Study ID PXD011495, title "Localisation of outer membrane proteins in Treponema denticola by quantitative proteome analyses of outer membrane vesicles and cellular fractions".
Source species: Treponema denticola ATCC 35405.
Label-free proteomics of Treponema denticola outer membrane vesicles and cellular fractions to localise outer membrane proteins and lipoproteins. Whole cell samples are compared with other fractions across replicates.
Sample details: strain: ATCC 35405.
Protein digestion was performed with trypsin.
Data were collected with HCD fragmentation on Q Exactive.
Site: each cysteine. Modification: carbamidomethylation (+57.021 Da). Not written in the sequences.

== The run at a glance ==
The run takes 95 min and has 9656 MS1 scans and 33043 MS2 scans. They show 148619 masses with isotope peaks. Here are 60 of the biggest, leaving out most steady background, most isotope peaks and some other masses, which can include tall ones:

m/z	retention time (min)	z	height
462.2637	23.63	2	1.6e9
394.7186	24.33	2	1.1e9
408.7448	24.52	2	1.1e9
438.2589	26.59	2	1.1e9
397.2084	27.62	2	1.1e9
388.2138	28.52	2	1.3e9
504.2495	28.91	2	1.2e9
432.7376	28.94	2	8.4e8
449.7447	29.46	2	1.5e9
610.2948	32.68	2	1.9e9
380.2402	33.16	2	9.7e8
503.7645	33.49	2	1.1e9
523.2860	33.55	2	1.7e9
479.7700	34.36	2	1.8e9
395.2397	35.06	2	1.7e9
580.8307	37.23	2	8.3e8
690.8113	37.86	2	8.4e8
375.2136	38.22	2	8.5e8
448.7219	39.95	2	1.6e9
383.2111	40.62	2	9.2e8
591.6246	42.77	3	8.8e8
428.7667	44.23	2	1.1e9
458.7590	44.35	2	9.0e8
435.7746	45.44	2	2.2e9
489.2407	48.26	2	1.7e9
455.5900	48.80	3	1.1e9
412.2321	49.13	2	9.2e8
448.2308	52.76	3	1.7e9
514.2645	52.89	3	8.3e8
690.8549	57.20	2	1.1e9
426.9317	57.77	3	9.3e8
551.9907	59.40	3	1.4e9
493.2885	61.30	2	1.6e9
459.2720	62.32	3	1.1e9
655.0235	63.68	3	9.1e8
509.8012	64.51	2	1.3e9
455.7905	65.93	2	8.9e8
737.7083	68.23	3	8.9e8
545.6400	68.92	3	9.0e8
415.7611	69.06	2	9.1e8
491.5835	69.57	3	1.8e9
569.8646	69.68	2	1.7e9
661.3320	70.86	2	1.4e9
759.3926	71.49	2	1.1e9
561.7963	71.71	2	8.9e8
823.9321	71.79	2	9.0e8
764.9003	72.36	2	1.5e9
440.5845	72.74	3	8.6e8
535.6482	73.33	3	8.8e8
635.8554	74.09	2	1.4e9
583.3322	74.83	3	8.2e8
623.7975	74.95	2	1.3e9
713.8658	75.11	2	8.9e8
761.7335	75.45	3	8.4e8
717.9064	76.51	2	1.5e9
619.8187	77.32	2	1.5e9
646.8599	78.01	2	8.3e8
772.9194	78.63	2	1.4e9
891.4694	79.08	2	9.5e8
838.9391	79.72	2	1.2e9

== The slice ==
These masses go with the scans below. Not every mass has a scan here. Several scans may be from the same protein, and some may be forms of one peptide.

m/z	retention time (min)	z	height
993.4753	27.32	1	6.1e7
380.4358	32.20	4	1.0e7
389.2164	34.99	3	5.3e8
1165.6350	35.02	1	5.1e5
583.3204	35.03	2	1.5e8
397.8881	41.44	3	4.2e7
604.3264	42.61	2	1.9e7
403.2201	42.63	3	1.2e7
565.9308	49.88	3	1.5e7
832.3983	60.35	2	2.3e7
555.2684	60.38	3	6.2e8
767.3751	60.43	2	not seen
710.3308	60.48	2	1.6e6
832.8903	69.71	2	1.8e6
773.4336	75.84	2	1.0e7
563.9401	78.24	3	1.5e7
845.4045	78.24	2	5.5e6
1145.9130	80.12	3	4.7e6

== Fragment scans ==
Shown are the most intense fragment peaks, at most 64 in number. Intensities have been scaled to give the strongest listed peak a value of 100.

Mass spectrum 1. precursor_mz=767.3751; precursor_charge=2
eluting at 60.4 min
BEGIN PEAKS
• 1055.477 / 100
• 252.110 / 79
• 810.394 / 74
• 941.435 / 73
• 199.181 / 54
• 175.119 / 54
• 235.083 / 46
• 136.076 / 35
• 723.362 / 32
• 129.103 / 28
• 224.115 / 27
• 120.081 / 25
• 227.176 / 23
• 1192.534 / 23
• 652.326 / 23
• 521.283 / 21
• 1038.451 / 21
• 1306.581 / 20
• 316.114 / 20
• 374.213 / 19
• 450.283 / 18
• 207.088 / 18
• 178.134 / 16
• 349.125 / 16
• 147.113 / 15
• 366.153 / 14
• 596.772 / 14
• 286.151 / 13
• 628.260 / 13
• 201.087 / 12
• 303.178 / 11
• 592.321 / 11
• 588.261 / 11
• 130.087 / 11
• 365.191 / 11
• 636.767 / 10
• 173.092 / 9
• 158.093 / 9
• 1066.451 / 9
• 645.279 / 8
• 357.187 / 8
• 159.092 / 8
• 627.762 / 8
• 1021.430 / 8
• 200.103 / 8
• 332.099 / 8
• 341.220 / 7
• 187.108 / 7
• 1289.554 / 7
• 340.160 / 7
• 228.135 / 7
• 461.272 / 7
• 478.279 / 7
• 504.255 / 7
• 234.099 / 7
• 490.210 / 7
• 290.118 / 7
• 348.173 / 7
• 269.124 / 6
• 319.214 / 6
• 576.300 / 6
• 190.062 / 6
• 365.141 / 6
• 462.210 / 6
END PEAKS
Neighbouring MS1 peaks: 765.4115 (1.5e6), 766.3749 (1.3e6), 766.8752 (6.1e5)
Top candidate: IINHNMSAMFAQR picked at isotope +1
Confidence: fairly high, 90%
Source protein: Flagellin (TDE_1475, Q73MN3)
Ion assignments:
BEGIN PEAKS
• 1055.477 / 100 "y9"
• 252.110 / 79 "NH internal"
• 810.394 / 74 "b7"
• 941.435 / 73 "y8"
• 199.181 / 54 "a2"
• 175.119 / 54 "y1"
• 235.083 / 46 "unassigned"
• 136.076 / 35 "unassigned"
• 723.362 / 32 "b6"
• 129.103 / 28 "unassigned"
• 224.115 / 27 "NH-CO internal"
• 120.081 / 25 "imm. F"
• 227.176 / 23 "b2"
• 1192.534 / 23 "y10"
• 652.326 / 23 "y5"
• 521.283 / 21 "y4"
• 1038.451 / 21 "y9-NH3"
• 1306.581 / 20 "y11"
• 316.114 / 20 "unassigned"
• 374.213 / 19 "y3"
• 450.283 / 18 "a4"
• 207.088 / 18 "unassigned"
• 178.134 / 16 "unassigned"
• 349.125 / 16 "unassigned"
• 147.113 / 15 "unassigned"
• 366.153 / 14 "NHN internal"
• 596.772 / 14 "y10++"
• 286.151 / 13 "y2-NH3"
• 628.260 / 13 "unassigned"
• 201.087 / 12 "unassigned"
• 303.178 / 11 "y2"
• 592.321 / 11 "b5"
• 588.261 / 11 "y10-NH3++"
• 130.087 / 11 "unassigned"
• 365.191 / 11 "INH internal"
• 636.767 / 10 "unassigned"
• 173.092 / 9 "unassigned"
• 158.093 / 9 "y1-NH3"
• 1066.451 / 9 "unassigned"
• 645.279 / 8 "y11-NH3++"
• 357.187 / 8 "y3-NH3"
• 159.092 / 8 "unassigned"
• 627.762 / 8 "unassigned"
• 1021.430 / 8 "unassigned"
• 200.103 / 8 "AQ internal"
• 332.099 / 8 "unassigned"
• 341.220 / 7 "b3"
• 187.108 / 7 "unassigned"
• 1289.554 / 7 "y11-NH3"
• 340.160 / 7 "unassigned"
• 228.135 / 7 "IN internal"
• 461.272 / 7 "unassigned"
• 478.279 / 7 "b4"
• 504.255 / 7 "y4-NH3"
• 234.099 / 7 "unassigned"
• 490.210 / 7 "unassigned"
• 290.118 / 7 "MSA internal"
• 348.173 / 7 "unassigned"
• 269.124 / 6 "unassigned"
• 319.214 / 6 "unassigned"
• 576.300 / 6 "unassigned"
• 190.062 / 6 "unassigned"
• 365.141 / 6 "unassigned"
• 462.210 / 6 "unassigned"
END PEAKS

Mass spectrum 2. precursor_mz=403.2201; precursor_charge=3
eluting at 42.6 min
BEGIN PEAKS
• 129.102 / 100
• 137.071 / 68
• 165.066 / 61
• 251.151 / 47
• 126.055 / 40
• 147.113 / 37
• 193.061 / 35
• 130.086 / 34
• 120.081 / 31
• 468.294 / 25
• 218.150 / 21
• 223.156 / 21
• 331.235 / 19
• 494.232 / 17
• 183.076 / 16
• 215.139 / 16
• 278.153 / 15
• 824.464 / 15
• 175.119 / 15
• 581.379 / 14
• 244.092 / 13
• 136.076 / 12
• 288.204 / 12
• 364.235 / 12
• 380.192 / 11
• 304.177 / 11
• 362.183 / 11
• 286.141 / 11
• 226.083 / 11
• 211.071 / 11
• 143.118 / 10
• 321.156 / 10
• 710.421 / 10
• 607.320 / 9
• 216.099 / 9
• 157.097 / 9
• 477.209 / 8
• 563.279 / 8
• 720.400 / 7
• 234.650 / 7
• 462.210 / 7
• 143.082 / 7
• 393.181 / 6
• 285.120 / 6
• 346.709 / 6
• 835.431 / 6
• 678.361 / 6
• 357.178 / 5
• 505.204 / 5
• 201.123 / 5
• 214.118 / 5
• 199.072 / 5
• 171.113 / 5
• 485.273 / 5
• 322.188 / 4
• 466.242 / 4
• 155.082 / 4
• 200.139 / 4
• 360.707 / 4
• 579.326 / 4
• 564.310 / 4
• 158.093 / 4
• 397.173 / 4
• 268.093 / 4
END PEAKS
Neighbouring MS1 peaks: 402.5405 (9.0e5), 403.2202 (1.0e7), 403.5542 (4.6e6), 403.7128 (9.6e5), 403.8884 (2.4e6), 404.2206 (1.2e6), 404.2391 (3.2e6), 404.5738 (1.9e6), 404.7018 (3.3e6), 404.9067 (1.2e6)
Top candidate: [Acetyl]-QGGVNELHLAK
Confidence: medium, 70%
Source protein: Flagellin (TDE_1475, Q73MN3), if the peptide is right
Ion assignments:
BEGIN PEAKS
• 129.102 / 100 "y1-H2O"
• 137.071 / 68 "unassigned"
• 165.066 / 61 "unassigned"
• 251.151 / 47 "unassigned"
• 126.055 / 40 "unassigned"
• 147.113 / 37 "y1"
• 193.061 / 35 "unassigned"
• 130.086 / 34 "y1-NH3"
• 120.081 / 31 "unassigned"
• 468.294 / 25 "y4"
• 218.150 / 21 "y2"
• 223.156 / 21 "unassigned"
• 331.235 / 19 "y3"
• 494.232 / 17 "unassigned"
• 183.076 / 16 "unassigned"
• 215.139 / 16 "unassigned"
• 278.153 / 15 "unassigned"
• 824.464 / 15 "y7"
• 175.119 / 15 "unassigned"
• 581.379 / 14 "y5"
• 244.092 / 13 "unassigned"
• 136.076 / 12 "unassigned"
• 288.204 / 12 "unassigned"
• 364.235 / 12 "LHL internal"
• 380.192 / 11 "ELH internal"
• 304.177 / 11 "unassigned"
• 362.183 / 11 "ELH-H2O internal"
• 286.141 / 11 "unassigned"
• 226.083 / 11 "unassigned"
• 211.071 / 11 "b2-NH3"
• 143.118 / 10 "unassigned"
• 321.156 / 10 "unassigned"
• 710.421 / 10 "y6"
• 607.320 / 9 "unassigned"
• 216.099 / 9 "unassigned"
• 157.097 / 9 "unassigned"
• 477.209 / 8 "unassigned"
• 563.279 / 8 "unassigned"
• 720.400 / 7 "unassigned"
• 234.650 / 7 "y4++"
• 462.210 / 7 "unassigned"
• 143.082 / 7 "a1"
• 393.181 / 6 "unassigned"
• 285.120 / 6 "b3"
• 346.709 / 6 "y6-H2O++"
• 835.431 / 6 "unassigned"
• 678.361 / 6 "unassigned"
• 357.178 / 5 "NEL internal"
• 505.204 / 5 "unassigned"
• 201.123 / 5 "y2-NH3"
• 214.118 / 5 "GGV internal"
• 199.072 / 5 "unassigned"
• 171.113 / 5 "unassigned"
• 485.273 / 5 "unassigned"
• 322.188 / 4 "HLA internal"
• 466.242 / 4 "unassigned"
• 155.082 / 4 "unassigned"
• 200.139 / 4 "y2-H2O"
• 360.707 / 4 "unassigned"
• 579.326 / 4 "unassigned"
• 564.310 / 4 "unassigned"
• 158.093 / 4 "unassigned"
• 397.173 / 4 "unassigned"
• 268.093 / 4 "b3-NH3"
END PEAKS

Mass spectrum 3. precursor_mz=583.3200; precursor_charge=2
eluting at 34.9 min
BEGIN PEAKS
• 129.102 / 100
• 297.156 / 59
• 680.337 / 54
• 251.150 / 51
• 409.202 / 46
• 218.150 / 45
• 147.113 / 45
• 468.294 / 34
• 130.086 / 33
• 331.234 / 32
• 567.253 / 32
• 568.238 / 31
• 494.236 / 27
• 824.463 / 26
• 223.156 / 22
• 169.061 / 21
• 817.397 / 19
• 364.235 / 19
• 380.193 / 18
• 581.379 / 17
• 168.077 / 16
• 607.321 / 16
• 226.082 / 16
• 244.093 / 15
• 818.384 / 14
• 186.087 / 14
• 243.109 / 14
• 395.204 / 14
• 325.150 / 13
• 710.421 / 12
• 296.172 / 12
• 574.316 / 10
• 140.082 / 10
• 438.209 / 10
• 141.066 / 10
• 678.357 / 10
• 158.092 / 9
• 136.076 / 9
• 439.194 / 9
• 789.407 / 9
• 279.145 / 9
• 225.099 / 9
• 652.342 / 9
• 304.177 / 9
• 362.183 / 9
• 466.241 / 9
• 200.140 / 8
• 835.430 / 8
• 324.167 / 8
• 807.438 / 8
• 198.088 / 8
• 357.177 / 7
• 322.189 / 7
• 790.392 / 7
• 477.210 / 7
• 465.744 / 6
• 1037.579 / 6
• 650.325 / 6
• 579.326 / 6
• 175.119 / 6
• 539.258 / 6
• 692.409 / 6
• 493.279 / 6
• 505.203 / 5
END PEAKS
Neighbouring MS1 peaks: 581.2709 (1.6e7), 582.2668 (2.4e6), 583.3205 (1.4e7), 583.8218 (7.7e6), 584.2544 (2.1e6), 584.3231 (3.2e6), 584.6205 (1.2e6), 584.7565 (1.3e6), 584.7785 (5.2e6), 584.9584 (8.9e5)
Top candidate: QGGVNELHLAK
Confidence: high, 99%
Source protein: Flagellin (TDE_1475, Q73MN3)
Ion assignments:
BEGIN PEAKS
• 129.102 / 100 "y1-H2O"
• 297.156 / 59 "unassigned"
• 680.337 / 54 "b7-H2O"
• 251.150 / 51 "LH internal"
• 409.202 / 46 "b8-H2O++"
• 218.150 / 45 "y2"
• 147.113 / 45 "y1"
• 468.294 / 34 "y4"
• 130.086 / 33 "y1-NH3"
• 331.234 / 32 "y3"
• 567.253 / 32 "b6-H2O"
• 568.238 / 31 "b6-NH3"
• 494.236 / 27 "NELH internal"
• 824.463 / 26 "y7"
• 223.156 / 22 "LH-CO internal"
• 169.061 / 21 "b2-NH3"
• 817.397 / 19 "b8-H2O"
• 364.235 / 19 "LHL internal"
• 380.193 / 18 "ELH internal"
• 581.379 / 17 "y5"
• 168.077 / 16 "b2-H2O"
• 607.321 / 16 "unassigned"
• 226.082 / 16 "b3-NH3"
• 244.093 / 15 "NE internal"
• 818.384 / 14 "b8-NH3"
• 186.087 / 14 "b2"
• 243.109 / 14 "b3"
• 395.204 / 14 "unassigned"
• 325.150 / 13 "b4-NH3"
• 710.421 / 12 "y6"
• 296.172 / 12 "unassigned"
• 574.316 / 10 "prec-H2O++"
• 140.082 / 10 "unassigned"
• 438.209 / 10 "b5-H2O"
• 141.066 / 10 "unassigned"
• 678.357 / 10 "unassigned"
• 158.092 / 9 "a2"
• 136.076 / 9 "unassigned"
• 439.194 / 9 "b5-NH3"
• 789.407 / 9 "unassigned"
• 279.145 / 9 "unassigned"
• 225.099 / 9 "b3-H2O"
• 652.342 / 9 "unassigned"
• 304.177 / 9 "unassigned"
• 362.183 / 9 "ELH-H2O internal"
• 466.241 / 9 "unassigned"
• 200.140 / 8 "y2-H2O"
• 835.430 / 8 "unassigned"
• 324.167 / 8 "b4-H2O"
• 807.438 / 8 "y7-NH3"
• 198.088 / 8 "unassigned"
• 357.177 / 7 "NEL internal"
• 322.189 / 7 "HLA internal"
• 790.392 / 7 "unassigned"
• 477.210 / 7 "unassigned"
• 465.744 / 6 "b9-H2O++"
• 1037.579 / 6 "y10"
• 650.325 / 6 "unassigned"
• 579.326 / 6 "unassigned"
• 175.119 / 6 "unassigned"
• 539.258 / 6 "unassigned"
• 692.409 / 6 "y6-H2O"
• 493.279 / 6 "ELHL internal"
• 505.203 / 5 "unassigned"
END PEAKS

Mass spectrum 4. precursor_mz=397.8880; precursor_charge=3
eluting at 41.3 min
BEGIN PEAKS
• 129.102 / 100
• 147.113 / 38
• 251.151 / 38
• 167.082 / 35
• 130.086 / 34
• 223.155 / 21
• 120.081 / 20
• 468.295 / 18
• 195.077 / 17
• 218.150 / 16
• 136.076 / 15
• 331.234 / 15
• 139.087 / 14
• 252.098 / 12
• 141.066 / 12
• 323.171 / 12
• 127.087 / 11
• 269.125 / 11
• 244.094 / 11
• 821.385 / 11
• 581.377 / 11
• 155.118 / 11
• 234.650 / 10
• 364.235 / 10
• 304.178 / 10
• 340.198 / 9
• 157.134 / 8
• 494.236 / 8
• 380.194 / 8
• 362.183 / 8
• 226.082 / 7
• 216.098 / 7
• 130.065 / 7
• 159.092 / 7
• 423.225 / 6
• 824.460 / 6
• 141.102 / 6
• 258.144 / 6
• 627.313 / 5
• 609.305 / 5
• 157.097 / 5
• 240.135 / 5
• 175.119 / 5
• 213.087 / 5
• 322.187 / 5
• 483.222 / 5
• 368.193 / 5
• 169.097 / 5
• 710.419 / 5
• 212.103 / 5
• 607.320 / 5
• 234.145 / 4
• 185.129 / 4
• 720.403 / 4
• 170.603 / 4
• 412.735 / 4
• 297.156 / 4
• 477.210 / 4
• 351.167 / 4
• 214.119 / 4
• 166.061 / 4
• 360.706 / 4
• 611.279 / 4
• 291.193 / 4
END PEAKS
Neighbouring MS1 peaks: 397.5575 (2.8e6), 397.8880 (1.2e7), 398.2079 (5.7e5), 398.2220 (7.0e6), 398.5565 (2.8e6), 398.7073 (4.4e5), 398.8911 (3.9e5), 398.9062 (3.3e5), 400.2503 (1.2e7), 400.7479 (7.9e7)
Compared with scan 3, this peptide measures about 26.02 Da heavier. The peaks in common include scan 3's y1, y2, y3, y4, y5, y6 and y7. Shifted by that mass: scan 3's b2 to 212.103, b3 to 269.125.
Top candidate: [Delta:H(2)C(2)]-QGGVNELHLAK
Confidence: medium, 70%
Source protein: Flagellin (TDE_1475, Q73MN3), if the peptide is right
Ion assignments:
BEGIN PEAKS
• 129.102 / 100 "y1-H2O"
• 147.113 / 38 "y1"
• 251.151 / 38 "unassigned"
• 167.082 / 35 "unassigned"
• 130.086 / 34 "y1-NH3"
• 223.155 / 21 "unassigned"
• 120.081 / 20 "unassigned"
• 468.295 / 18 "y4"
• 195.077 / 17 "b2-NH3"
• 218.150 / 16 "y2"
• 136.076 / 15 "unassigned"
• 331.234 / 15 "y3"
• 139.087 / 14 "unassigned"
• 252.098 / 12 "b3-NH3"
• 141.066 / 12 "unassigned"
• 323.171 / 12 "unassigned"
• 127.087 / 11 "a1"
• 269.125 / 11 "b3"
• 244.094 / 11 "unassigned"
• 821.385 / 11 "unassigned"
• 581.377 / 11 "y5"
• 155.118 / 11 "unassigned"
• 234.650 / 10 "y4++"
• 364.235 / 10 "LHL internal"
• 304.178 / 10 "unassigned"
• 340.198 / 9 "a4"
• 157.134 / 8 "unassigned"
• 494.236 / 8 "NELH internal"
• 380.194 / 8 "ELH internal"
• 362.183 / 8 "ELH-H2O internal"
• 226.082 / 7 "unassigned"
• 216.098 / 7 "unassigned"
• 130.065 / 7 "unassigned"
• 159.092 / 7 "unassigned"
• 423.225 / 6 "unassigned"
• 824.460 / 6 "y7"
• 141.102 / 6 "unassigned"
• 258.144 / 6 "unassigned"
• 627.313 / 5 "unassigned"
• 609.305 / 5 "unassigned"
• 157.097 / 5 "unassigned"
• 240.135 / 5 "unassigned"
• 175.119 / 5 "unassigned"
• 213.087 / 5 "unassigned"
• 322.187 / 5 "HLA internal"
• 483.222 / 5 "unassigned"
• 368.193 / 5 "b4"
• 169.097 / 5 "unassigned"
• 710.419 / 5 "y6"
• 212.103 / 5 "b2"
• 607.320 / 5 "unassigned"
• 234.145 / 4 "unassigned"
• 185.129 / 4 "unassigned"
• 720.403 / 4 "unassigned"
• 170.603 / 4 "unassigned"
• 412.735 / 4 "y7++"
• 297.156 / 4 "unassigned"
• 477.210 / 4 "unassigned"
• 351.167 / 4 "b4-NH3"
• 214.119 / 4 "GGV internal"
• 166.061 / 4 "unassigned"
• 360.706 / 4 "unassigned"
• 611.279 / 4 "b6"
• 291.193 / 4 "y5++"
END PEAKS

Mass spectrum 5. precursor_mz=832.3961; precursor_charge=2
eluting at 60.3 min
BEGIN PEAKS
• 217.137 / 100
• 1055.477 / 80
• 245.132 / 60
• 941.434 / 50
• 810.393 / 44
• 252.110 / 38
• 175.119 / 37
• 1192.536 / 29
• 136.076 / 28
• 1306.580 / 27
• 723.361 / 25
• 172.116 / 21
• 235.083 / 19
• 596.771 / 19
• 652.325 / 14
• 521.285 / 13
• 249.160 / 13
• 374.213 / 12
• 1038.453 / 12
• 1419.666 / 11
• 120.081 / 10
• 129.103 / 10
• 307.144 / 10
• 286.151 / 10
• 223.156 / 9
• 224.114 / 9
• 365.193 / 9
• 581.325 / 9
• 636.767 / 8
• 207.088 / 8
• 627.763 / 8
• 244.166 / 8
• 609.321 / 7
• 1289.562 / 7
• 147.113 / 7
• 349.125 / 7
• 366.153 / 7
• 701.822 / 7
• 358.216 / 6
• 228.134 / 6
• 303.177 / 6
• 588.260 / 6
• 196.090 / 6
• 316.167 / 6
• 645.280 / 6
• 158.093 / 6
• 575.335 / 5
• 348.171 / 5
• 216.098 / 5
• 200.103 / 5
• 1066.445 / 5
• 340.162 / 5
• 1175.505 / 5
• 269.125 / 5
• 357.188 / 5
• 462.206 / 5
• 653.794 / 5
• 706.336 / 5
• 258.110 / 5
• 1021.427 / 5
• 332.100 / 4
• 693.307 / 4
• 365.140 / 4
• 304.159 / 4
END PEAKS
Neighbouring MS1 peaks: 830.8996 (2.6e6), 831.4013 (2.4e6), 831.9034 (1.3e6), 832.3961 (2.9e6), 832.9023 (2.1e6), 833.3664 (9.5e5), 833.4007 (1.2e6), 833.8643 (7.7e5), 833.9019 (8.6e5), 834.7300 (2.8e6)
Top candidate: MIINHNMSAMFAQR
Confidence: high, 99%
Source protein: Flagellin (TDE_1475, Q73MN3)
Ion assignments:
BEGIN PEAKS
• 217.137 / 100 "a2"
• 1055.477 / 80 "y9"
• 245.132 / 60 "b2"
• 941.434 / 50 "b8"
• 810.393 / 44 "y7"
• 252.110 / 38 "NH internal"
• 175.119 / 37 "y1"
• 1192.536 / 29 "y10"
• 136.076 / 28 "unassigned"
• 1306.580 / 27 "y11"
• 723.361 / 25 "b6"
• 172.116 / 21 "unassigned"
• 235.083 / 19 "unassigned"
• 596.771 / 19 "y10++"
• 652.325 / 14 "y5"
• 521.285 / 13 "y4"
• 249.160 / 13 "unassigned"
• 374.213 / 12 "y3"
• 1038.453 / 12 "y9-NH3"
• 1419.666 / 11 "y12"
• 120.081 / 10 "imm. F"
• 129.103 / 10 "unassigned"
• 307.144 / 10 "unassigned"
• 286.151 / 10 "y2-NH3"
• 223.156 / 9 "unassigned"
• 224.114 / 9 "NH-CO internal"
• 365.193 / 9 "INH internal"
• 581.325 / 9 "a5"
• 636.767 / 8 "unassigned"
• 207.088 / 8 "unassigned"
• 627.763 / 8 "unassigned"
• 244.166 / 8 "unassigned"
• 609.321 / 7 "b5"
• 1289.562 / 7 "y11-NH3"
• 147.113 / 7 "unassigned"
• 349.125 / 7 "unassigned"
• 366.153 / 7 "NHN internal"
• 701.822 / 7 "y12-NH3++"
• 358.216 / 6 "b3"
• 228.134 / 6 "IN internal"
• 303.177 / 6 "y2"
• 588.260 / 6 "y10-NH3++"
• 196.090 / 6 "unassigned"
• 316.167 / 6 "unassigned"
• 645.280 / 6 "y11-NH3++"
• 158.093 / 6 "y1-NH3"
• 575.335 / 5 "unassigned"
• 348.171 / 5 "unassigned"
• 216.098 / 5 "unassigned"
• 200.103 / 5 "AQ internal"
• 1066.445 / 5 "unassigned"
• 340.162 / 5 "unassigned"
• 1175.505 / 5 "y10-NH3"
• 269.125 / 5 "unassigned"
• 357.188 / 5 "y3-NH3"
• 462.206 / 5 "unassigned"
• 653.794 / 5 "y11++"
• 706.336 / 5 "b6-NH3"
• 258.110 / 5 "unassigned"
• 1021.427 / 5 "unassigned"
• 332.100 / 4 "unassigned"
• 693.307 / 4 "unassigned"
• 365.140 / 4 "unassigned"
• 304.159 / 4 "unassigned"
END PEAKS

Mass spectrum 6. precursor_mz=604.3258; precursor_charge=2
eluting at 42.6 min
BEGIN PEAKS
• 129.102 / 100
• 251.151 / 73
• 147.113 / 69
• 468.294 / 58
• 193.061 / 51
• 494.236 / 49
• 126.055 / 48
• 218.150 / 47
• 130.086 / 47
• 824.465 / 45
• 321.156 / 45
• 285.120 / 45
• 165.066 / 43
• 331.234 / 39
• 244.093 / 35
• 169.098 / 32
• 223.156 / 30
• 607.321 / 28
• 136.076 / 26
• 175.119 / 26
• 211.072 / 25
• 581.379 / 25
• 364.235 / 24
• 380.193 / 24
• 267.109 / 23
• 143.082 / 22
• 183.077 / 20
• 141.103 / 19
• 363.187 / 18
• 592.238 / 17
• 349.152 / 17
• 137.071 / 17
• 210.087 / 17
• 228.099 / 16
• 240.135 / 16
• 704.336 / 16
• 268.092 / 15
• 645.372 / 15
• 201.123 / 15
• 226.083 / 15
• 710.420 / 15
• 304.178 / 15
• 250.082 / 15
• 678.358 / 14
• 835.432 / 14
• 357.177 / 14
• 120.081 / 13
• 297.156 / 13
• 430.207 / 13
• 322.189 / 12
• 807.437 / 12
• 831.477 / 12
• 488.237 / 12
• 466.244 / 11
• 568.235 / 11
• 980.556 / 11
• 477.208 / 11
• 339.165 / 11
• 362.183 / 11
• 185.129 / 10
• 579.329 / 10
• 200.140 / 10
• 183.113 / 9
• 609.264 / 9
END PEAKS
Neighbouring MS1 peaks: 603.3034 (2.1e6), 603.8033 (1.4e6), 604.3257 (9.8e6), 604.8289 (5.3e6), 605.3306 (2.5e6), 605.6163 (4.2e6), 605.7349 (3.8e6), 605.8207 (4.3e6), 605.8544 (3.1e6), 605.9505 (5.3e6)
Compared with scan 3, the neutral mass is about 42.01 Da heavier. Shared peaks include scan 3's y1, y2, y3, y4, y5, y6 and y7. Moved by the same mass: scan 3's b2 to 228.099, b3 to 285.120.
Top candidate: [Acetyl]-QGGVNELHLAK
Confidence: medium, 65%
Source protein: Flagellin (TDE_1475, Q73MN3), if the peptide is right
Ion assignments:
BEGIN PEAKS
• 129.102 / 100 "y1-H2O"
• 251.151 / 73 "unassigned"
• 147.113 / 69 "y1"
• 468.294 / 58 "y4"
• 193.061 / 51 "unassigned"
• 494.236 / 49 "NELH internal"
• 126.055 / 48 "unassigned"
• 218.150 / 47 "y2"
• 130.086 / 47 "y1-NH3"
• 824.465 / 45 "y7"
• 321.156 / 45 "unassigned"
• 285.120 / 45 "b3"
• 165.066 / 43 "unassigned"
• 331.234 / 39 "y3"
• 244.093 / 35 "unassigned"
• 169.098 / 32 "unassigned"
• 223.156 / 30 "unassigned"
• 607.321 / 28 "unassigned"
• 136.076 / 26 "unassigned"
• 175.119 / 26 "unassigned"
• 211.072 / 25 "b2-NH3"
• 581.379 / 25 "y5"
• 364.235 / 24 "LHL internal"
• 380.193 / 24 "ELH internal"
• 267.109 / 23 "b3-H2O"
• 143.082 / 22 "a1"
• 183.077 / 20 "unassigned"
• 141.103 / 19 "unassigned"
• 363.187 / 18 "unassigned"
• 592.238 / 17 "unassigned"
• 349.152 / 17 "unassigned"
• 137.071 / 17 "unassigned"
• 210.087 / 17 "b2-H2O"
• 228.099 / 16 "b2"
• 240.135 / 16 "unassigned"
• 704.336 / 16 "unassigned"
• 268.092 / 15 "b3-NH3"
• 645.372 / 15 "unassigned"
• 201.123 / 15 "y2-NH3"
• 226.083 / 15 "unassigned"
• 710.420 / 15 "y6"
• 304.178 / 15 "unassigned"
• 250.082 / 15 "unassigned"
• 678.358 / 14 "unassigned"
• 835.432 / 14 "unassigned"
• 357.177 / 14 "NEL internal"
• 120.081 / 13 "unassigned"
• 297.156 / 13 "unassigned"
• 430.207 / 13 "b8-H2O++"
• 322.189 / 12 "HLA internal"
• 807.437 / 12 "y7-NH3"
• 831.477 / 12 "unassigned"
• 488.237 / 12 "unassigned"
• 466.244 / 11 "unassigned"
• 568.235 / 11 "unassigned"
• 980.556 / 11 "y9"
• 477.208 / 11 "unassigned"
• 339.165 / 11 "NEL-H2O internal"
• 362.183 / 11 "ELH-H2O internal"
• 185.129 / 10 "unassigned"
• 579.329 / 10 "unassigned"
• 200.140 / 10 "y2-H2O"
• 183.113 / 9 "unassigned"
• 609.264 / 9 "b6-H2O"
END PEAKS

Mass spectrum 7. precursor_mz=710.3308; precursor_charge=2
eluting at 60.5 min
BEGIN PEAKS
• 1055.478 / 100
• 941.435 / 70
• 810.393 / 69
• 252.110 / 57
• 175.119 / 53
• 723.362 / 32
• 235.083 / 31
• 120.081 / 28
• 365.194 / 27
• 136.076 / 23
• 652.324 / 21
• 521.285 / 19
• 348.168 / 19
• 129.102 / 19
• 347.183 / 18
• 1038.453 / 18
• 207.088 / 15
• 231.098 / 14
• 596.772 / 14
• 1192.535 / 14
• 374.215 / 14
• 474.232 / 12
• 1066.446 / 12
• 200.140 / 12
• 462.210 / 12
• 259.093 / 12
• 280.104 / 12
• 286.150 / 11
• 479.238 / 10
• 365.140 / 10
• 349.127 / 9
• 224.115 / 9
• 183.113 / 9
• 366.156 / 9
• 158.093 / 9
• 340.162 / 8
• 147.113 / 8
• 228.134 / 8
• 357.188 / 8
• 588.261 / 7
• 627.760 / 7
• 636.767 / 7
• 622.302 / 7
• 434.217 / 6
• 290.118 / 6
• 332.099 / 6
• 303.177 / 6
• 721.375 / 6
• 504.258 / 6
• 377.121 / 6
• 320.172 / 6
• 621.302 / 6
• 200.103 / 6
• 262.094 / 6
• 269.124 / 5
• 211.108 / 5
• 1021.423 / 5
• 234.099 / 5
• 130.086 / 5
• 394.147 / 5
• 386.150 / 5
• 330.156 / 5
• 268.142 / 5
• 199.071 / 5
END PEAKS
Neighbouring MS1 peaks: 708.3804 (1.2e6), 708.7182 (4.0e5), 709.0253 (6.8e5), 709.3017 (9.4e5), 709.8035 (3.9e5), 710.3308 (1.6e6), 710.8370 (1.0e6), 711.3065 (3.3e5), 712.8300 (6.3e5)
Relative to scan 5, the neutral mass is about 244.13 Da lighter. Shared peaks include scan 5's y2, y3, y4, y5, y7, y9, y10 and y10++. Shifted by that mass: that scan's b5 to 365.194 (b3 here), b6 to 479.238 (b4 here).
Top candidate: INHNMSAMFAQR
Confidence: fairly high, 90%
Source protein: Flagellin (TDE_1475, Q73MN3)
Ion assignments:
BEGIN PEAKS
• 1055.478 / 100 "y9"
• 941.435 / 70 "y8"
• 810.393 / 69 "y7"
• 252.110 / 57 "NH internal"
• 175.119 / 53 "y1"
• 723.362 / 32 "y6"
• 235.083 / 31 "unassigned"
• 120.081 / 28 "imm. F"
• 365.194 / 27 "b3"
• 136.076 / 23 "unassigned"
• 652.324 / 21 "y5"
• 521.285 / 19 "y4"
• 348.168 / 19 "b3-NH3"
• 129.102 / 19 "unassigned"
• 347.183 / 18 "b3-H2O"
• 1038.453 / 18 "y9-NH3"
• 207.088 / 15 "unassigned"
• 231.098 / 14 "unassigned"
• 596.772 / 14 "y10++"
• 1192.535 / 14 "y10"
• 374.215 / 14 "y3"
• 474.232 / 12 "unassigned"
• 1066.446 / 12 "unassigned"
• 200.140 / 12 "a2"
• 462.210 / 12 "b4-NH3"
• 259.093 / 12 "unassigned"
• 280.104 / 12 "unassigned"
• 286.150 / 11 "y2-NH3"
• 479.238 / 10 "b4"
• 365.140 / 10 "unassigned"
• 349.127 / 9 "unassigned"
• 224.115 / 9 "NH-CO internal"
• 183.113 / 9 "unassigned"
• 366.156 / 9 "unassigned"
• 158.093 / 9 "y1-NH3"
• 340.162 / 8 "unassigned"
• 147.113 / 8 "unassigned"
• 228.134 / 8 "b2"
• 357.188 / 8 "y3-NH3"
• 588.261 / 7 "y10-NH3++"
• 627.760 / 7 "unassigned"
• 636.767 / 7 "unassigned"
• 622.302 / 7 "unassigned"
• 434.217 / 6 "unassigned"
• 290.118 / 6 "MSA internal"
• 332.099 / 6 "unassigned"
• 303.177 / 6 "y2"
• 721.375 / 6 "unassigned"
• 504.258 / 6 "y4-NH3"
• 377.121 / 6 "unassigned"
• 320.172 / 6 "unassigned"
• 621.302 / 6 "unassigned"
• 200.103 / 6 "AQ internal"
• 262.094 / 6 "unassigned"
• 269.124 / 5 "unassigned"
• 211.108 / 5 "b2-NH3"
• 1021.423 / 5 "unassigned"
• 234.099 / 5 "unassigned"
• 130.086 / 5 "unassigned"
• 394.147 / 5 "unassigned"
• 386.150 / 5 "unassigned"
• 330.156 / 5 "unassigned"
• 268.142 / 5 "unassigned"
• 199.071 / 5 "unassigned"
END PEAKS

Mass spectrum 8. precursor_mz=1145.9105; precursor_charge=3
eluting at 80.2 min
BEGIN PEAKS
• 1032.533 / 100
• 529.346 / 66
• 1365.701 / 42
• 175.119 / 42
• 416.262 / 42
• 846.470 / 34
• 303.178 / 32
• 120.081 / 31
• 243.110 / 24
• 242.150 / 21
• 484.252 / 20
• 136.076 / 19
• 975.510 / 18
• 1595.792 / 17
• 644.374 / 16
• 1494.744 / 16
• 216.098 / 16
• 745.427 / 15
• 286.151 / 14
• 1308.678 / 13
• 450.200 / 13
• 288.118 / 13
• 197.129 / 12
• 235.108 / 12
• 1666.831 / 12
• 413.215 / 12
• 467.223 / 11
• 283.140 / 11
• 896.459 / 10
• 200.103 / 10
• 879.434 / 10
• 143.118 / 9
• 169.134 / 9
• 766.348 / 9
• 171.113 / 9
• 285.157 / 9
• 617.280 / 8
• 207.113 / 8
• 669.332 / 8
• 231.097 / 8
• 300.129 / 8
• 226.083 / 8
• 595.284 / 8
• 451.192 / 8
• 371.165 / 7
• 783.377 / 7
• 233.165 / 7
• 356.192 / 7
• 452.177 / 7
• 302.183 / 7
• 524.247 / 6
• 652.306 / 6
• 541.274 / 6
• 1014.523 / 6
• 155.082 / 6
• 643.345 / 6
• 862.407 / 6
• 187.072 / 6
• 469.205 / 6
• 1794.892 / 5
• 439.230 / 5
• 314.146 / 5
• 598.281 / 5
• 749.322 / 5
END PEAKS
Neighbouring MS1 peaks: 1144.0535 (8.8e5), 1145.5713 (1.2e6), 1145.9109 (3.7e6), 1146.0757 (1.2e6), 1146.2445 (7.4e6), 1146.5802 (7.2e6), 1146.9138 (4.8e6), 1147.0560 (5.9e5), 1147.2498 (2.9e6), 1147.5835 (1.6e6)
Top candidate: GLNQAGQNIQNGVSFIQATEGYLGETTDIIQR
Confidence: high, 99%
Source protein: Flagellin (TDE_1475, Q73MN3)
Ion assignments:
BEGIN PEAKS
• 1032.533 / 100 "y9"
• 529.346 / 66 "y4"
• 1365.701 / 42 "y12"
• 175.119 / 42 "y1"
• 416.262 / 42 "y3"
• 846.470 / 34 "y7"
• 303.178 / 32 "y2"
• 120.081 / 31 "imm. F"
• 243.110 / 24 "NQ internal"
• 242.150 / 21 "IQ internal"
• 484.252 / 20 "b5"
• 136.076 / 19 "imm. Y"
• 975.510 / 18 "y8"
• 1595.792 / 17 "y14"
• 644.374 / 16 "y5"
• 1494.744 / 16 "y13"
• 216.098 / 16 "unassigned"
• 745.427 / 15 "y6"
• 286.151 / 14 "y2-NH3"
• 1308.678 / 13 "y11"
• 450.200 / 13 "unassigned"
• 288.118 / 13 "TEG internal"
• 197.129 / 12 "unassigned"
• 235.108 / 12 "SF internal"
• 1666.831 / 12 "y15"
• 413.215 / 12 "b4"
• 467.223 / 11 "b5-NH3"
• 283.140 / 11 "unassigned"
• 896.459 / 10 "b9"
• 200.103 / 10 "QA internal"
• 879.434 / 10 "b9-NH3"
• 143.118 / 9 "a2"
• 169.134 / 9 "unassigned"
• 766.348 / 9 "b8-NH3"
• 171.113 / 9 "b2"
• 285.157 / 9 "b3"
• 617.280 / 8 "unassigned"
• 207.113 / 8 "SF-CO internal"
• 669.332 / 8 "b7"
• 231.097 / 8 "TE internal"
• 300.129 / 8 "GQN internal"
• 226.083 / 8 "unassigned"
• 595.284 / 8 "unassigned"
• 451.192 / 8 "unassigned"
• 371.165 / 7 "NQAG internal"
• 783.377 / 7 "b8"
• 233.165 / 7 "unassigned"
• 356.192 / 7 "LNQ internal"
• 452.177 / 7 "unassigned"
• 302.183 / 7 "unassigned"
• 524.247 / 6 "b6-NH3"
• 652.306 / 6 "b7-NH3"
• 541.274 / 6 "b6"
• 1014.523 / 6 "y9-H2O"
• 155.082 / 6 "unassigned"
• 643.345 / 6 "unassigned"
• 862.407 / 6 "unassigned"
• 187.072 / 6 "EG internal"
• 469.205 / 6 "unassigned"
• 1794.892 / 5 "y16"
• 439.230 / 5 "unassigned"
• 314.146 / 5 "NQA internal"
• 598.281 / 5 "unassigned"
• 749.322 / 5 "unassigned"
END PEAKS

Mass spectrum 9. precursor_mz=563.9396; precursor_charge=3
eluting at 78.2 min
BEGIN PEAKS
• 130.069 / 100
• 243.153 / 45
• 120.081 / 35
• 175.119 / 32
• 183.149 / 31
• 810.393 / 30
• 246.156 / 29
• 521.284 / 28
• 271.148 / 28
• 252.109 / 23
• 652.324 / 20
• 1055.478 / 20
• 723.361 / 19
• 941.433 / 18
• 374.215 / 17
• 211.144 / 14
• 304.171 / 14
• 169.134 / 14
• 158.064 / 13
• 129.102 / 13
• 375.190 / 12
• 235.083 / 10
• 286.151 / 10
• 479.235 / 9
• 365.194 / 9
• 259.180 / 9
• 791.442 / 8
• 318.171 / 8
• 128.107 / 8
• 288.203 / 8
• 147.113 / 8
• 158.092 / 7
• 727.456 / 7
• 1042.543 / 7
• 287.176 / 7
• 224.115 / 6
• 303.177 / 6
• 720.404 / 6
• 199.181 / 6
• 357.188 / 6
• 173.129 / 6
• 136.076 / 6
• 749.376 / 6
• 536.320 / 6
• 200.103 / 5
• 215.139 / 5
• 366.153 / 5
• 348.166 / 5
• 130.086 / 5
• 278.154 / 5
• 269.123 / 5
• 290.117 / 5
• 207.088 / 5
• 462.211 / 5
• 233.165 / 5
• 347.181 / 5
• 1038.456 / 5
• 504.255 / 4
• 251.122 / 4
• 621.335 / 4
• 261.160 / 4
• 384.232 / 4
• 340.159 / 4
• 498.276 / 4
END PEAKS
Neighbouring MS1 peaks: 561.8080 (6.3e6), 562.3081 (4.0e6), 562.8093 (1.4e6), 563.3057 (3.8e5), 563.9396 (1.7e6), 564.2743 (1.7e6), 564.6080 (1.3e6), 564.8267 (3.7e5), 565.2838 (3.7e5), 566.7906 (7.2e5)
Against scan 5, this peptide measures about 26.02 Da heavier. The peaks in common include that scan's y1, y2, y3, y4, y5, y7 and y9. Moved by the same mass: that scan's b2 to 271.148, b3 to 384.232, b6 to 749.376.
Top candidate: [Delta:H(2)C(2)]-MIINHNMSAMFAQR
Confidence: fairly high, 90%
Source protein: Flagellin (TDE_1475, Q73MN3)
Ion assignments:
BEGIN PEAKS
• 130.069 / 100 "a1"
• 243.153 / 45 "a2"
• 120.081 / 35 "imm. F"
• 175.119 / 32 "y1"
• 183.149 / 31 "unassigned"
• 810.393 / 30 "y7"
• 246.156 / 29 "unassigned"
• 521.284 / 28 "y4"
• 271.148 / 28 "b2"
• 252.109 / 23 "NH internal"
• 652.324 / 20 "y5"
• 1055.478 / 20 "y9"
• 723.361 / 19 "y6"
• 941.433 / 18 "y8"
• 374.215 / 17 "y3"
• 211.144 / 14 "unassigned"
• 304.171 / 14 "unassigned"
• 169.134 / 14 "unassigned"
• 158.064 / 13 "b1"
• 129.102 / 13 "unassigned"
• 375.190 / 12 "b6++"
• 235.083 / 10 "unassigned"
• 286.151 / 10 "y2-NH3"
• 479.235 / 9 "INHN internal"
• 365.194 / 9 "INH internal"
• 259.180 / 9 "unassigned"
• 791.442 / 8 "unassigned"
• 318.171 / 8 "b5++"
• 128.107 / 8 "unassigned"
• 288.203 / 8 "unassigned"
• 147.113 / 8 "unassigned"
• 158.092 / 7 "y1-NH3"
• 727.456 / 7 "unassigned"
• 1042.543 / 7 "unassigned"
• 287.176 / 7 "unassigned"
• 224.115 / 6 "NH-CO internal"
• 303.177 / 6 "y2"
• 720.404 / 6 "unassigned"
• 199.181 / 6 "unassigned"
• 357.188 / 6 "y3-NH3"
• 173.129 / 6 "unassigned"
• 136.076 / 6 "unassigned"
• 749.376 / 6 "b6"
• 536.320 / 6 "unassigned"
• 200.103 / 5 "AQ internal"
• 215.139 / 5 "unassigned"
• 366.153 / 5 "NHN internal"
• 348.166 / 5 "unassigned"
• 130.086 / 5 "unassigned"
• 278.154 / 5 "unassigned"
• 269.123 / 5 "unassigned"
• 290.117 / 5 "MSA internal"
• 207.088 / 5 "unassigned"
• 462.211 / 5 "y8-H2O++"
• 233.165 / 5 "unassigned"
• 347.181 / 5 "unassigned"
• 1038.456 / 5 "y9-NH3"
• 504.255 / 4 "y4-NH3"
• 251.122 / 4 "unassigned"
• 621.335 / 4 "unassigned"
• 261.160 / 4 "unassigned"
• 384.232 / 4 "b3"
• 340.159 / 4 "unassigned"
• 498.276 / 4 "b4"
END PEAKS

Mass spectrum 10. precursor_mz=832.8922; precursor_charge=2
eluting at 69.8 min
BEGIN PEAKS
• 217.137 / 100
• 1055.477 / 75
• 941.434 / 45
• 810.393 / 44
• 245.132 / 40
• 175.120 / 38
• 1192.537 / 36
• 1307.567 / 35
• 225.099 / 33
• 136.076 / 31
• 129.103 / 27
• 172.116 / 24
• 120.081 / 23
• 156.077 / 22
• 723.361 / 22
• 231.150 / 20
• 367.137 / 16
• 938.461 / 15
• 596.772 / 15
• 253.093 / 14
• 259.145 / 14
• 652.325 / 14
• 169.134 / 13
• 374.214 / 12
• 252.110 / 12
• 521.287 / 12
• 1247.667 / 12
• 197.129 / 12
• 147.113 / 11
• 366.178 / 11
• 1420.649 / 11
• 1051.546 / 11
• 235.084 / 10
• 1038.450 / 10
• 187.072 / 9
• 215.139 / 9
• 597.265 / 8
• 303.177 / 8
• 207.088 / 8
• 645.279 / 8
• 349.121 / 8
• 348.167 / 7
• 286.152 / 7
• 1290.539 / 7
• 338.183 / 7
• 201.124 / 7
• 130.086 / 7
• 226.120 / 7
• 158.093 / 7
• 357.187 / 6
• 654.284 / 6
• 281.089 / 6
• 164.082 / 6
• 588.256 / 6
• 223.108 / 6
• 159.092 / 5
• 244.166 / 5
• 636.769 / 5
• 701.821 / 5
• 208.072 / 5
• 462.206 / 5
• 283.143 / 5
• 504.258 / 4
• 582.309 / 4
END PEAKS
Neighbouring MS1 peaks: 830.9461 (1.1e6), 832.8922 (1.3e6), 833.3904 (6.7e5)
Against scan 5, this peptide measures about 0.99 Da heavier. Shared peaks include that scan's y2, y3, y4, y5, y7, y9, y10 and y10++. Moved by the same mass, divided by the ion's charge: scan 5's y11 to 1307.567, y11++ to 654.284, y12 to 1420.649.
Top candidate: MIIN[Deamidated]HNMSAMFAQR
Confidence: high, 99%
Source protein: Flagellin (TDE_1475, Q73MN3)
Ion assignments:
BEGIN PEAKS
• 217.137 / 100 "a2"
• 1055.477 / 75 "y9"
• 941.434 / 45 "y8"
• 810.393 / 44 "y7"
• 245.132 / 40 "b2"
• 175.120 / 38 "y1"
• 1192.537 / 36 "y10"
• 1307.567 / 35 "y11"
• 225.099 / 33 "N[Deamidated]H-CO internal"
• 136.076 / 31 "unassigned"
• 129.103 / 27 "unassigned"
• 172.116 / 24 "unassigned"
• 120.081 / 23 "imm. F"
• 156.077 / 22 "unassigned"
• 723.361 / 22 "y6"
• 231.150 / 20 "unassigned"
• 367.137 / 16 "N[Deamidated]HN internal"
• 938.461 / 15 "unassigned"
• 596.772 / 15 "y10++"
• 253.093 / 14 "N[Deamidated]H internal"
• 259.145 / 14 "unassigned"
• 652.325 / 14 "y5"
• 169.134 / 13 "unassigned"
• 374.214 / 12 "y3"
• 252.110 / 12 "HN internal"
• 521.287 / 12 "y4"
• 1247.667 / 12 "unassigned"
• 197.129 / 12 "unassigned"
• 147.113 / 11 "unassigned"
• 366.178 / 11 "IN[Deamidated]H internal"
• 1420.649 / 11 "y12"
• 1051.546 / 11 "unassigned"
• 235.084 / 10 "unassigned"
• 1038.450 / 10 "y9-NH3"
• 187.072 / 9 "unassigned"
• 215.139 / 9 "unassigned"
• 597.265 / 8 "unassigned"
• 303.177 / 8 "y2"
• 207.088 / 8 "unassigned"
• 645.279 / 8 "y11-H2O++"
• 349.121 / 8 "unassigned"
• 348.167 / 7 "unassigned"
• 286.152 / 7 "y2-NH3"
• 1290.539 / 7 "y11-NH3"
• 338.183 / 7 "unassigned"
• 201.124 / 7 "unassigned"
• 130.086 / 7 "unassigned"
• 226.120 / 7 "unassigned"
• 158.093 / 7 "y1-NH3"
• 357.187 / 6 "y3-NH3"
• 654.284 / 6 "y11++"
• 281.089 / 6 "unassigned"
• 164.082 / 6 "unassigned"
• 588.256 / 6 "y10-NH3++"
• 223.108 / 6 "unassigned"
• 159.092 / 5 "unassigned"
• 244.166 / 5 "unassigned"
• 636.769 / 5 "unassigned"
• 701.821 / 5 "y12-H2O++"
• 208.072 / 5 "unassigned"
• 462.206 / 5 "unassigned"
• 283.143 / 5 "unassigned"
• 504.258 / 4 "y4-NH3"
• 582.309 / 4 "unassigned"
END PEAKS

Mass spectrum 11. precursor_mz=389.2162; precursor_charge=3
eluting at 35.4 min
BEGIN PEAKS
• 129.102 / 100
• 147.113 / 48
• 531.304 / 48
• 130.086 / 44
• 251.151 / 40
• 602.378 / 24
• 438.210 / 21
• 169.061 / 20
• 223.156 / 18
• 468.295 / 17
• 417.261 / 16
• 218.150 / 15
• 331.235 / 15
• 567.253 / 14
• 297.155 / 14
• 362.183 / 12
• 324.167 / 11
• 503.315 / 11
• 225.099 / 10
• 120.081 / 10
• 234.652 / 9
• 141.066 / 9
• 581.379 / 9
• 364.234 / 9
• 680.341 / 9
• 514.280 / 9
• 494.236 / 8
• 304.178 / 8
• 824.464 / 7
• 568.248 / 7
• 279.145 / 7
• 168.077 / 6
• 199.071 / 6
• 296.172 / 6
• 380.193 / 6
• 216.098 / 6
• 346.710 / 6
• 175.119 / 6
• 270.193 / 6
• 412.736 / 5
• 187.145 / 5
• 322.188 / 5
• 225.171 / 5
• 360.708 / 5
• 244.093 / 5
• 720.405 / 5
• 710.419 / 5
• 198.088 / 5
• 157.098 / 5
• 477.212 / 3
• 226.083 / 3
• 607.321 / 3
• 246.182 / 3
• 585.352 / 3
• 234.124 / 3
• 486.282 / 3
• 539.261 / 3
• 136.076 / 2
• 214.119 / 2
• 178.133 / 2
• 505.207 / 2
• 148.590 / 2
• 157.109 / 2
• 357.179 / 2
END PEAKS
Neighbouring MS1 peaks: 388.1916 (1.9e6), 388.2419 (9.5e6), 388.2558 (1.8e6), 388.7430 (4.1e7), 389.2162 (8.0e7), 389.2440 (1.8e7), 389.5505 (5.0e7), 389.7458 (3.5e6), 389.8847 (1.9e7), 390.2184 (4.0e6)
Same neutral mass as scan 3, at another charge. Shared peaks include scan 3's y1, y2, y3, y4, y5, y6 and y7.
Top candidate: QGGVNELHLAK
Confidence: high, 99%
Source protein: Flagellin (TDE_1475, Q73MN3)
Ion assignments:
BEGIN PEAKS
• 129.102 / 100 "y1-H2O"
• 147.113 / 48 "y1"
• 531.304 / 48 "unassigned"
• 130.086 / 44 "y1-NH3"
• 251.151 / 40 "unassigned"
• 602.378 / 24 "unassigned"
• 438.210 / 21 "b5-H2O"
• 169.061 / 20 "b2-NH3"
• 223.156 / 18 "unassigned"
• 468.295 / 17 "y4"
• 417.261 / 16 "unassigned"
• 218.150 / 15 "y2"
• 331.235 / 15 "y3"
• 567.253 / 14 "b6-H2O"
• 297.155 / 14 "unassigned"
• 362.183 / 12 "ELH-H2O internal"
• 324.167 / 11 "b4-H2O"
• 503.315 / 11 "unassigned"
• 225.099 / 10 "b3-H2O"
• 120.081 / 10 "unassigned"
• 234.652 / 9 "y4++"
• 141.066 / 9 "unassigned"
• 581.379 / 9 "y5"
• 364.234 / 9 "LHL internal"
• 680.341 / 9 "b7-H2O"
• 514.280 / 9 "unassigned"
• 494.236 / 8 "NELH internal"
• 304.178 / 8 "unassigned"
• 824.464 / 7 "y7"
• 568.248 / 7 "unassigned"
• 279.145 / 7 "unassigned"
• 168.077 / 6 "b2-H2O"
• 199.071 / 6 "unassigned"
• 296.172 / 6 "unassigned"
• 380.193 / 6 "ELH internal"
• 216.098 / 6 "unassigned"
• 346.710 / 6 "y6-H2O++"
• 175.119 / 6 "unassigned"
• 270.193 / 6 "unassigned"
• 412.736 / 5 "y7++"
• 187.145 / 5 "unassigned"
• 322.188 / 5 "HLA internal"
• 225.171 / 5 "unassigned"
• 360.708 / 5 "unassigned"
• 244.093 / 5 "unassigned"
• 720.405 / 5 "unassigned"
• 710.419 / 5 "y6"
• 198.088 / 5 "unassigned"
• 157.098 / 5 "unassigned"
• 477.212 / 3 "unassigned"
• 226.083 / 3 "b3-NH3"
• 607.321 / 3 "unassigned"
• 246.182 / 3 "unassigned"
• 585.352 / 3 "unassigned"
• 234.124 / 3 "unassigned"
• 486.282 / 3 "unassigned"
• 539.261 / 3 "unassigned"
• 136.076 / 2 "unassigned"
• 214.119 / 2 "GGV internal"
• 178.133 / 2 "unassigned"
• 505.207 / 2 "unassigned"
• 148.590 / 2 "unassigned"
• 157.109 / 2 "unassigned"
• 357.179 / 2 "NEL internal"
END PEAKS

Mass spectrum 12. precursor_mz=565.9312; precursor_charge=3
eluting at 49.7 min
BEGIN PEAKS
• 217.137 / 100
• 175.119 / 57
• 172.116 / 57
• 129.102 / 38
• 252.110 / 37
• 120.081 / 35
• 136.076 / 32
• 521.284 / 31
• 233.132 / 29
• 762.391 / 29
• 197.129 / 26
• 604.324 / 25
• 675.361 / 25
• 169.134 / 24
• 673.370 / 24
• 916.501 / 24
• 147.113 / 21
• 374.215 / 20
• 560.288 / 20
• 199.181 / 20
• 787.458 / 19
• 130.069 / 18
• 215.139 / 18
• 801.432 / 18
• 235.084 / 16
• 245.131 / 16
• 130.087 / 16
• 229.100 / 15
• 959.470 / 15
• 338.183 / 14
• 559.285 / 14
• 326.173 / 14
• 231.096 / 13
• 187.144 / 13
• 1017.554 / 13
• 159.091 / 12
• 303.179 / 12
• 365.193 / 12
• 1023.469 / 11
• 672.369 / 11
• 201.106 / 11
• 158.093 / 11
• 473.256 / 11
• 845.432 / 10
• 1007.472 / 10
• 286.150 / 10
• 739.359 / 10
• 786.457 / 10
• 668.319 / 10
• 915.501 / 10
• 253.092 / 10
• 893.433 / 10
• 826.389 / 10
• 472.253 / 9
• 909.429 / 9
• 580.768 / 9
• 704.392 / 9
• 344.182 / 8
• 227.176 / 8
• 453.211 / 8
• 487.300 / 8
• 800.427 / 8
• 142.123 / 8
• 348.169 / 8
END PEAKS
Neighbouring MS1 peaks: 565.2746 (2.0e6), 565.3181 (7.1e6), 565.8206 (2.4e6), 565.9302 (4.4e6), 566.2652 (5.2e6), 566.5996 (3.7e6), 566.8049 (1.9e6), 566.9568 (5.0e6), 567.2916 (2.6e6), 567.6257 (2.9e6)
Relative to scan 5, the neutral mass is about 31.99 Da heavier. Shared peaks include scan 5's b2, y1, y2, y3 and y4.
Top candidate: MIINHNM[Oxidation]SAM[Oxidation]FAQR
Confidence: high, 98%
Source protein: Flagellin (TDE_1475, Q73MN3)
Ion assignments:
BEGIN PEAKS
• 217.137 / 100 "a2"
• 175.119 / 57 "y1"
• 172.116 / 57 "unassigned"
• 129.102 / 38 "unassigned"
• 252.110 / 37 "unassigned"
• 120.081 / 35 "imm. F"
• 136.076 / 32 "unassigned"
• 521.284 / 31 "y4"
• 233.132 / 29 "unassigned"
• 762.391 / 29 "y7-CH4SO"
• 197.129 / 26 "unassigned"
• 604.324 / 25 "y5-CH4SO"
• 675.361 / 25 "y6-CH4SO"
• 169.134 / 24 "unassigned"
• 673.370 / 24 "unassigned"
• 916.501 / 24 "unassigned"
• 147.113 / 21 "unassigned"
• 374.215 / 20 "y3"
• 560.288 / 20 "unassigned"
• 199.181 / 20 "unassigned"
• 787.458 / 19 "unassigned"
• 130.069 / 18 "unassigned"
• 215.139 / 18 "unassigned"
• 801.432 / 18 "unassigned"
• 235.084 / 16 "unassigned"
• 245.131 / 16 "b2"
• 130.087 / 16 "unassigned"
• 229.100 / 15 "unassigned"
• 959.470 / 15 "unassigned"
• 338.183 / 14 "unassigned"
• 559.285 / 14 "unassigned"
• 326.173 / 14 "unassigned"
• 231.096 / 13 "unassigned"
• 187.144 / 13 "unassigned"
• 1017.554 / 13 "unassigned"
• 159.091 / 12 "unassigned"
• 303.179 / 12 "y2"
• 365.193 / 12 "INH internal"
• 1023.469 / 11 "y9-CH4SO"
• 672.369 / 11 "unassigned"
• 201.106 / 11 "unassigned"
• 158.093 / 11 "y1-NH3"
• 473.256 / 11 "unassigned"
• 845.432 / 10 "unassigned"
• 1007.472 / 10 "unassigned"
• 286.150 / 10 "y2-NH3"
• 739.359 / 10 "y6"
• 786.457 / 10 "unassigned"
• 668.319 / 10 "y5"
• 915.501 / 10 "unassigned"
• 253.092 / 10 "unassigned"
• 893.433 / 10 "b8-CH4SO"
• 826.389 / 10 "y7"
• 472.253 / 9 "unassigned"
• 909.429 / 9 "y8-CH4SO"
• 580.768 / 9 "unassigned"
• 704.392 / 9 "unassigned"
• 344.182 / 8 "unassigned"
• 227.176 / 8 "unassigned"
• 453.211 / 8 "unassigned"
• 487.300 / 8 "unassigned"
• 800.427 / 8 "unassigned"
• 142.123 / 8 "unassigned"
• 348.169 / 8 "unassigned"
END PEAKS

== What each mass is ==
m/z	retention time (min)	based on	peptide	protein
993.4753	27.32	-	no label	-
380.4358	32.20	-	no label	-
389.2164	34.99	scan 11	QGGVNELHLAK	Flagellin (Q73MN3)
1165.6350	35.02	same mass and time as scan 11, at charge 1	QGGVNELHLAK	Flagellin (Q73MN3)
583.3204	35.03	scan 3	QGGVNELHLAK	Flagellin (Q73MN3)
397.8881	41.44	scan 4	[Delta:H(2)C(2)]-QGGVNELHLAK (uncertain)	Flagellin (Q73MN3), if the peptide is right
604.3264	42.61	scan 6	[Acetyl]-QGGVNELHLAK (uncertain)	Flagellin (Q73MN3), if the peptide is right
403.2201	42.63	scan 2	[Acetyl]-QGGVNELHLAK (uncertain)	Flagellin (Q73MN3), if the peptide is right
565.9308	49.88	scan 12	MIINHNM[Oxidation]SAM[Oxidation]FAQR	Flagellin (Q73MN3)
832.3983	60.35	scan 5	MIINHNMSAMFAQR	Flagellin (Q73MN3)
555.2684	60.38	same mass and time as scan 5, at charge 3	MIINHNMSAMFAQR	Flagellin (Q73MN3)
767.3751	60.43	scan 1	IINHNMSAMFAQR picked at isotope +1	Flagellin (Q73MN3)
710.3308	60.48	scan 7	INHNMSAMFAQR	Flagellin (Q73MN3)
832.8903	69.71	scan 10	MIIN[Deamidated]HNMSAMFAQR	Flagellin (Q73MN3)
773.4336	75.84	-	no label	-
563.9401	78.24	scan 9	[Delta:H(2)C(2)]-MIINHNMSAMFAQR	Flagellin (Q73MN3)
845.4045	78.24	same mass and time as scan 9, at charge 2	[Delta:H(2)C(2)]-MIINHNMSAMFAQR	Flagellin (Q73MN3)
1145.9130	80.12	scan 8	GLNQAGQNIQNGVSFIQATEGYLGETTDIIQR	Flagellin (Q73MN3)

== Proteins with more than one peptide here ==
- Scans 1, 3, 5, 7, 8, 9, 10, 11 and 12: 5 peptides of Flagellin (TDE_1475, Q73MN3). These scans cover residues 1-25 and 58-89 of its 285 residues. Scans 2, 4 and 6 may belong here too.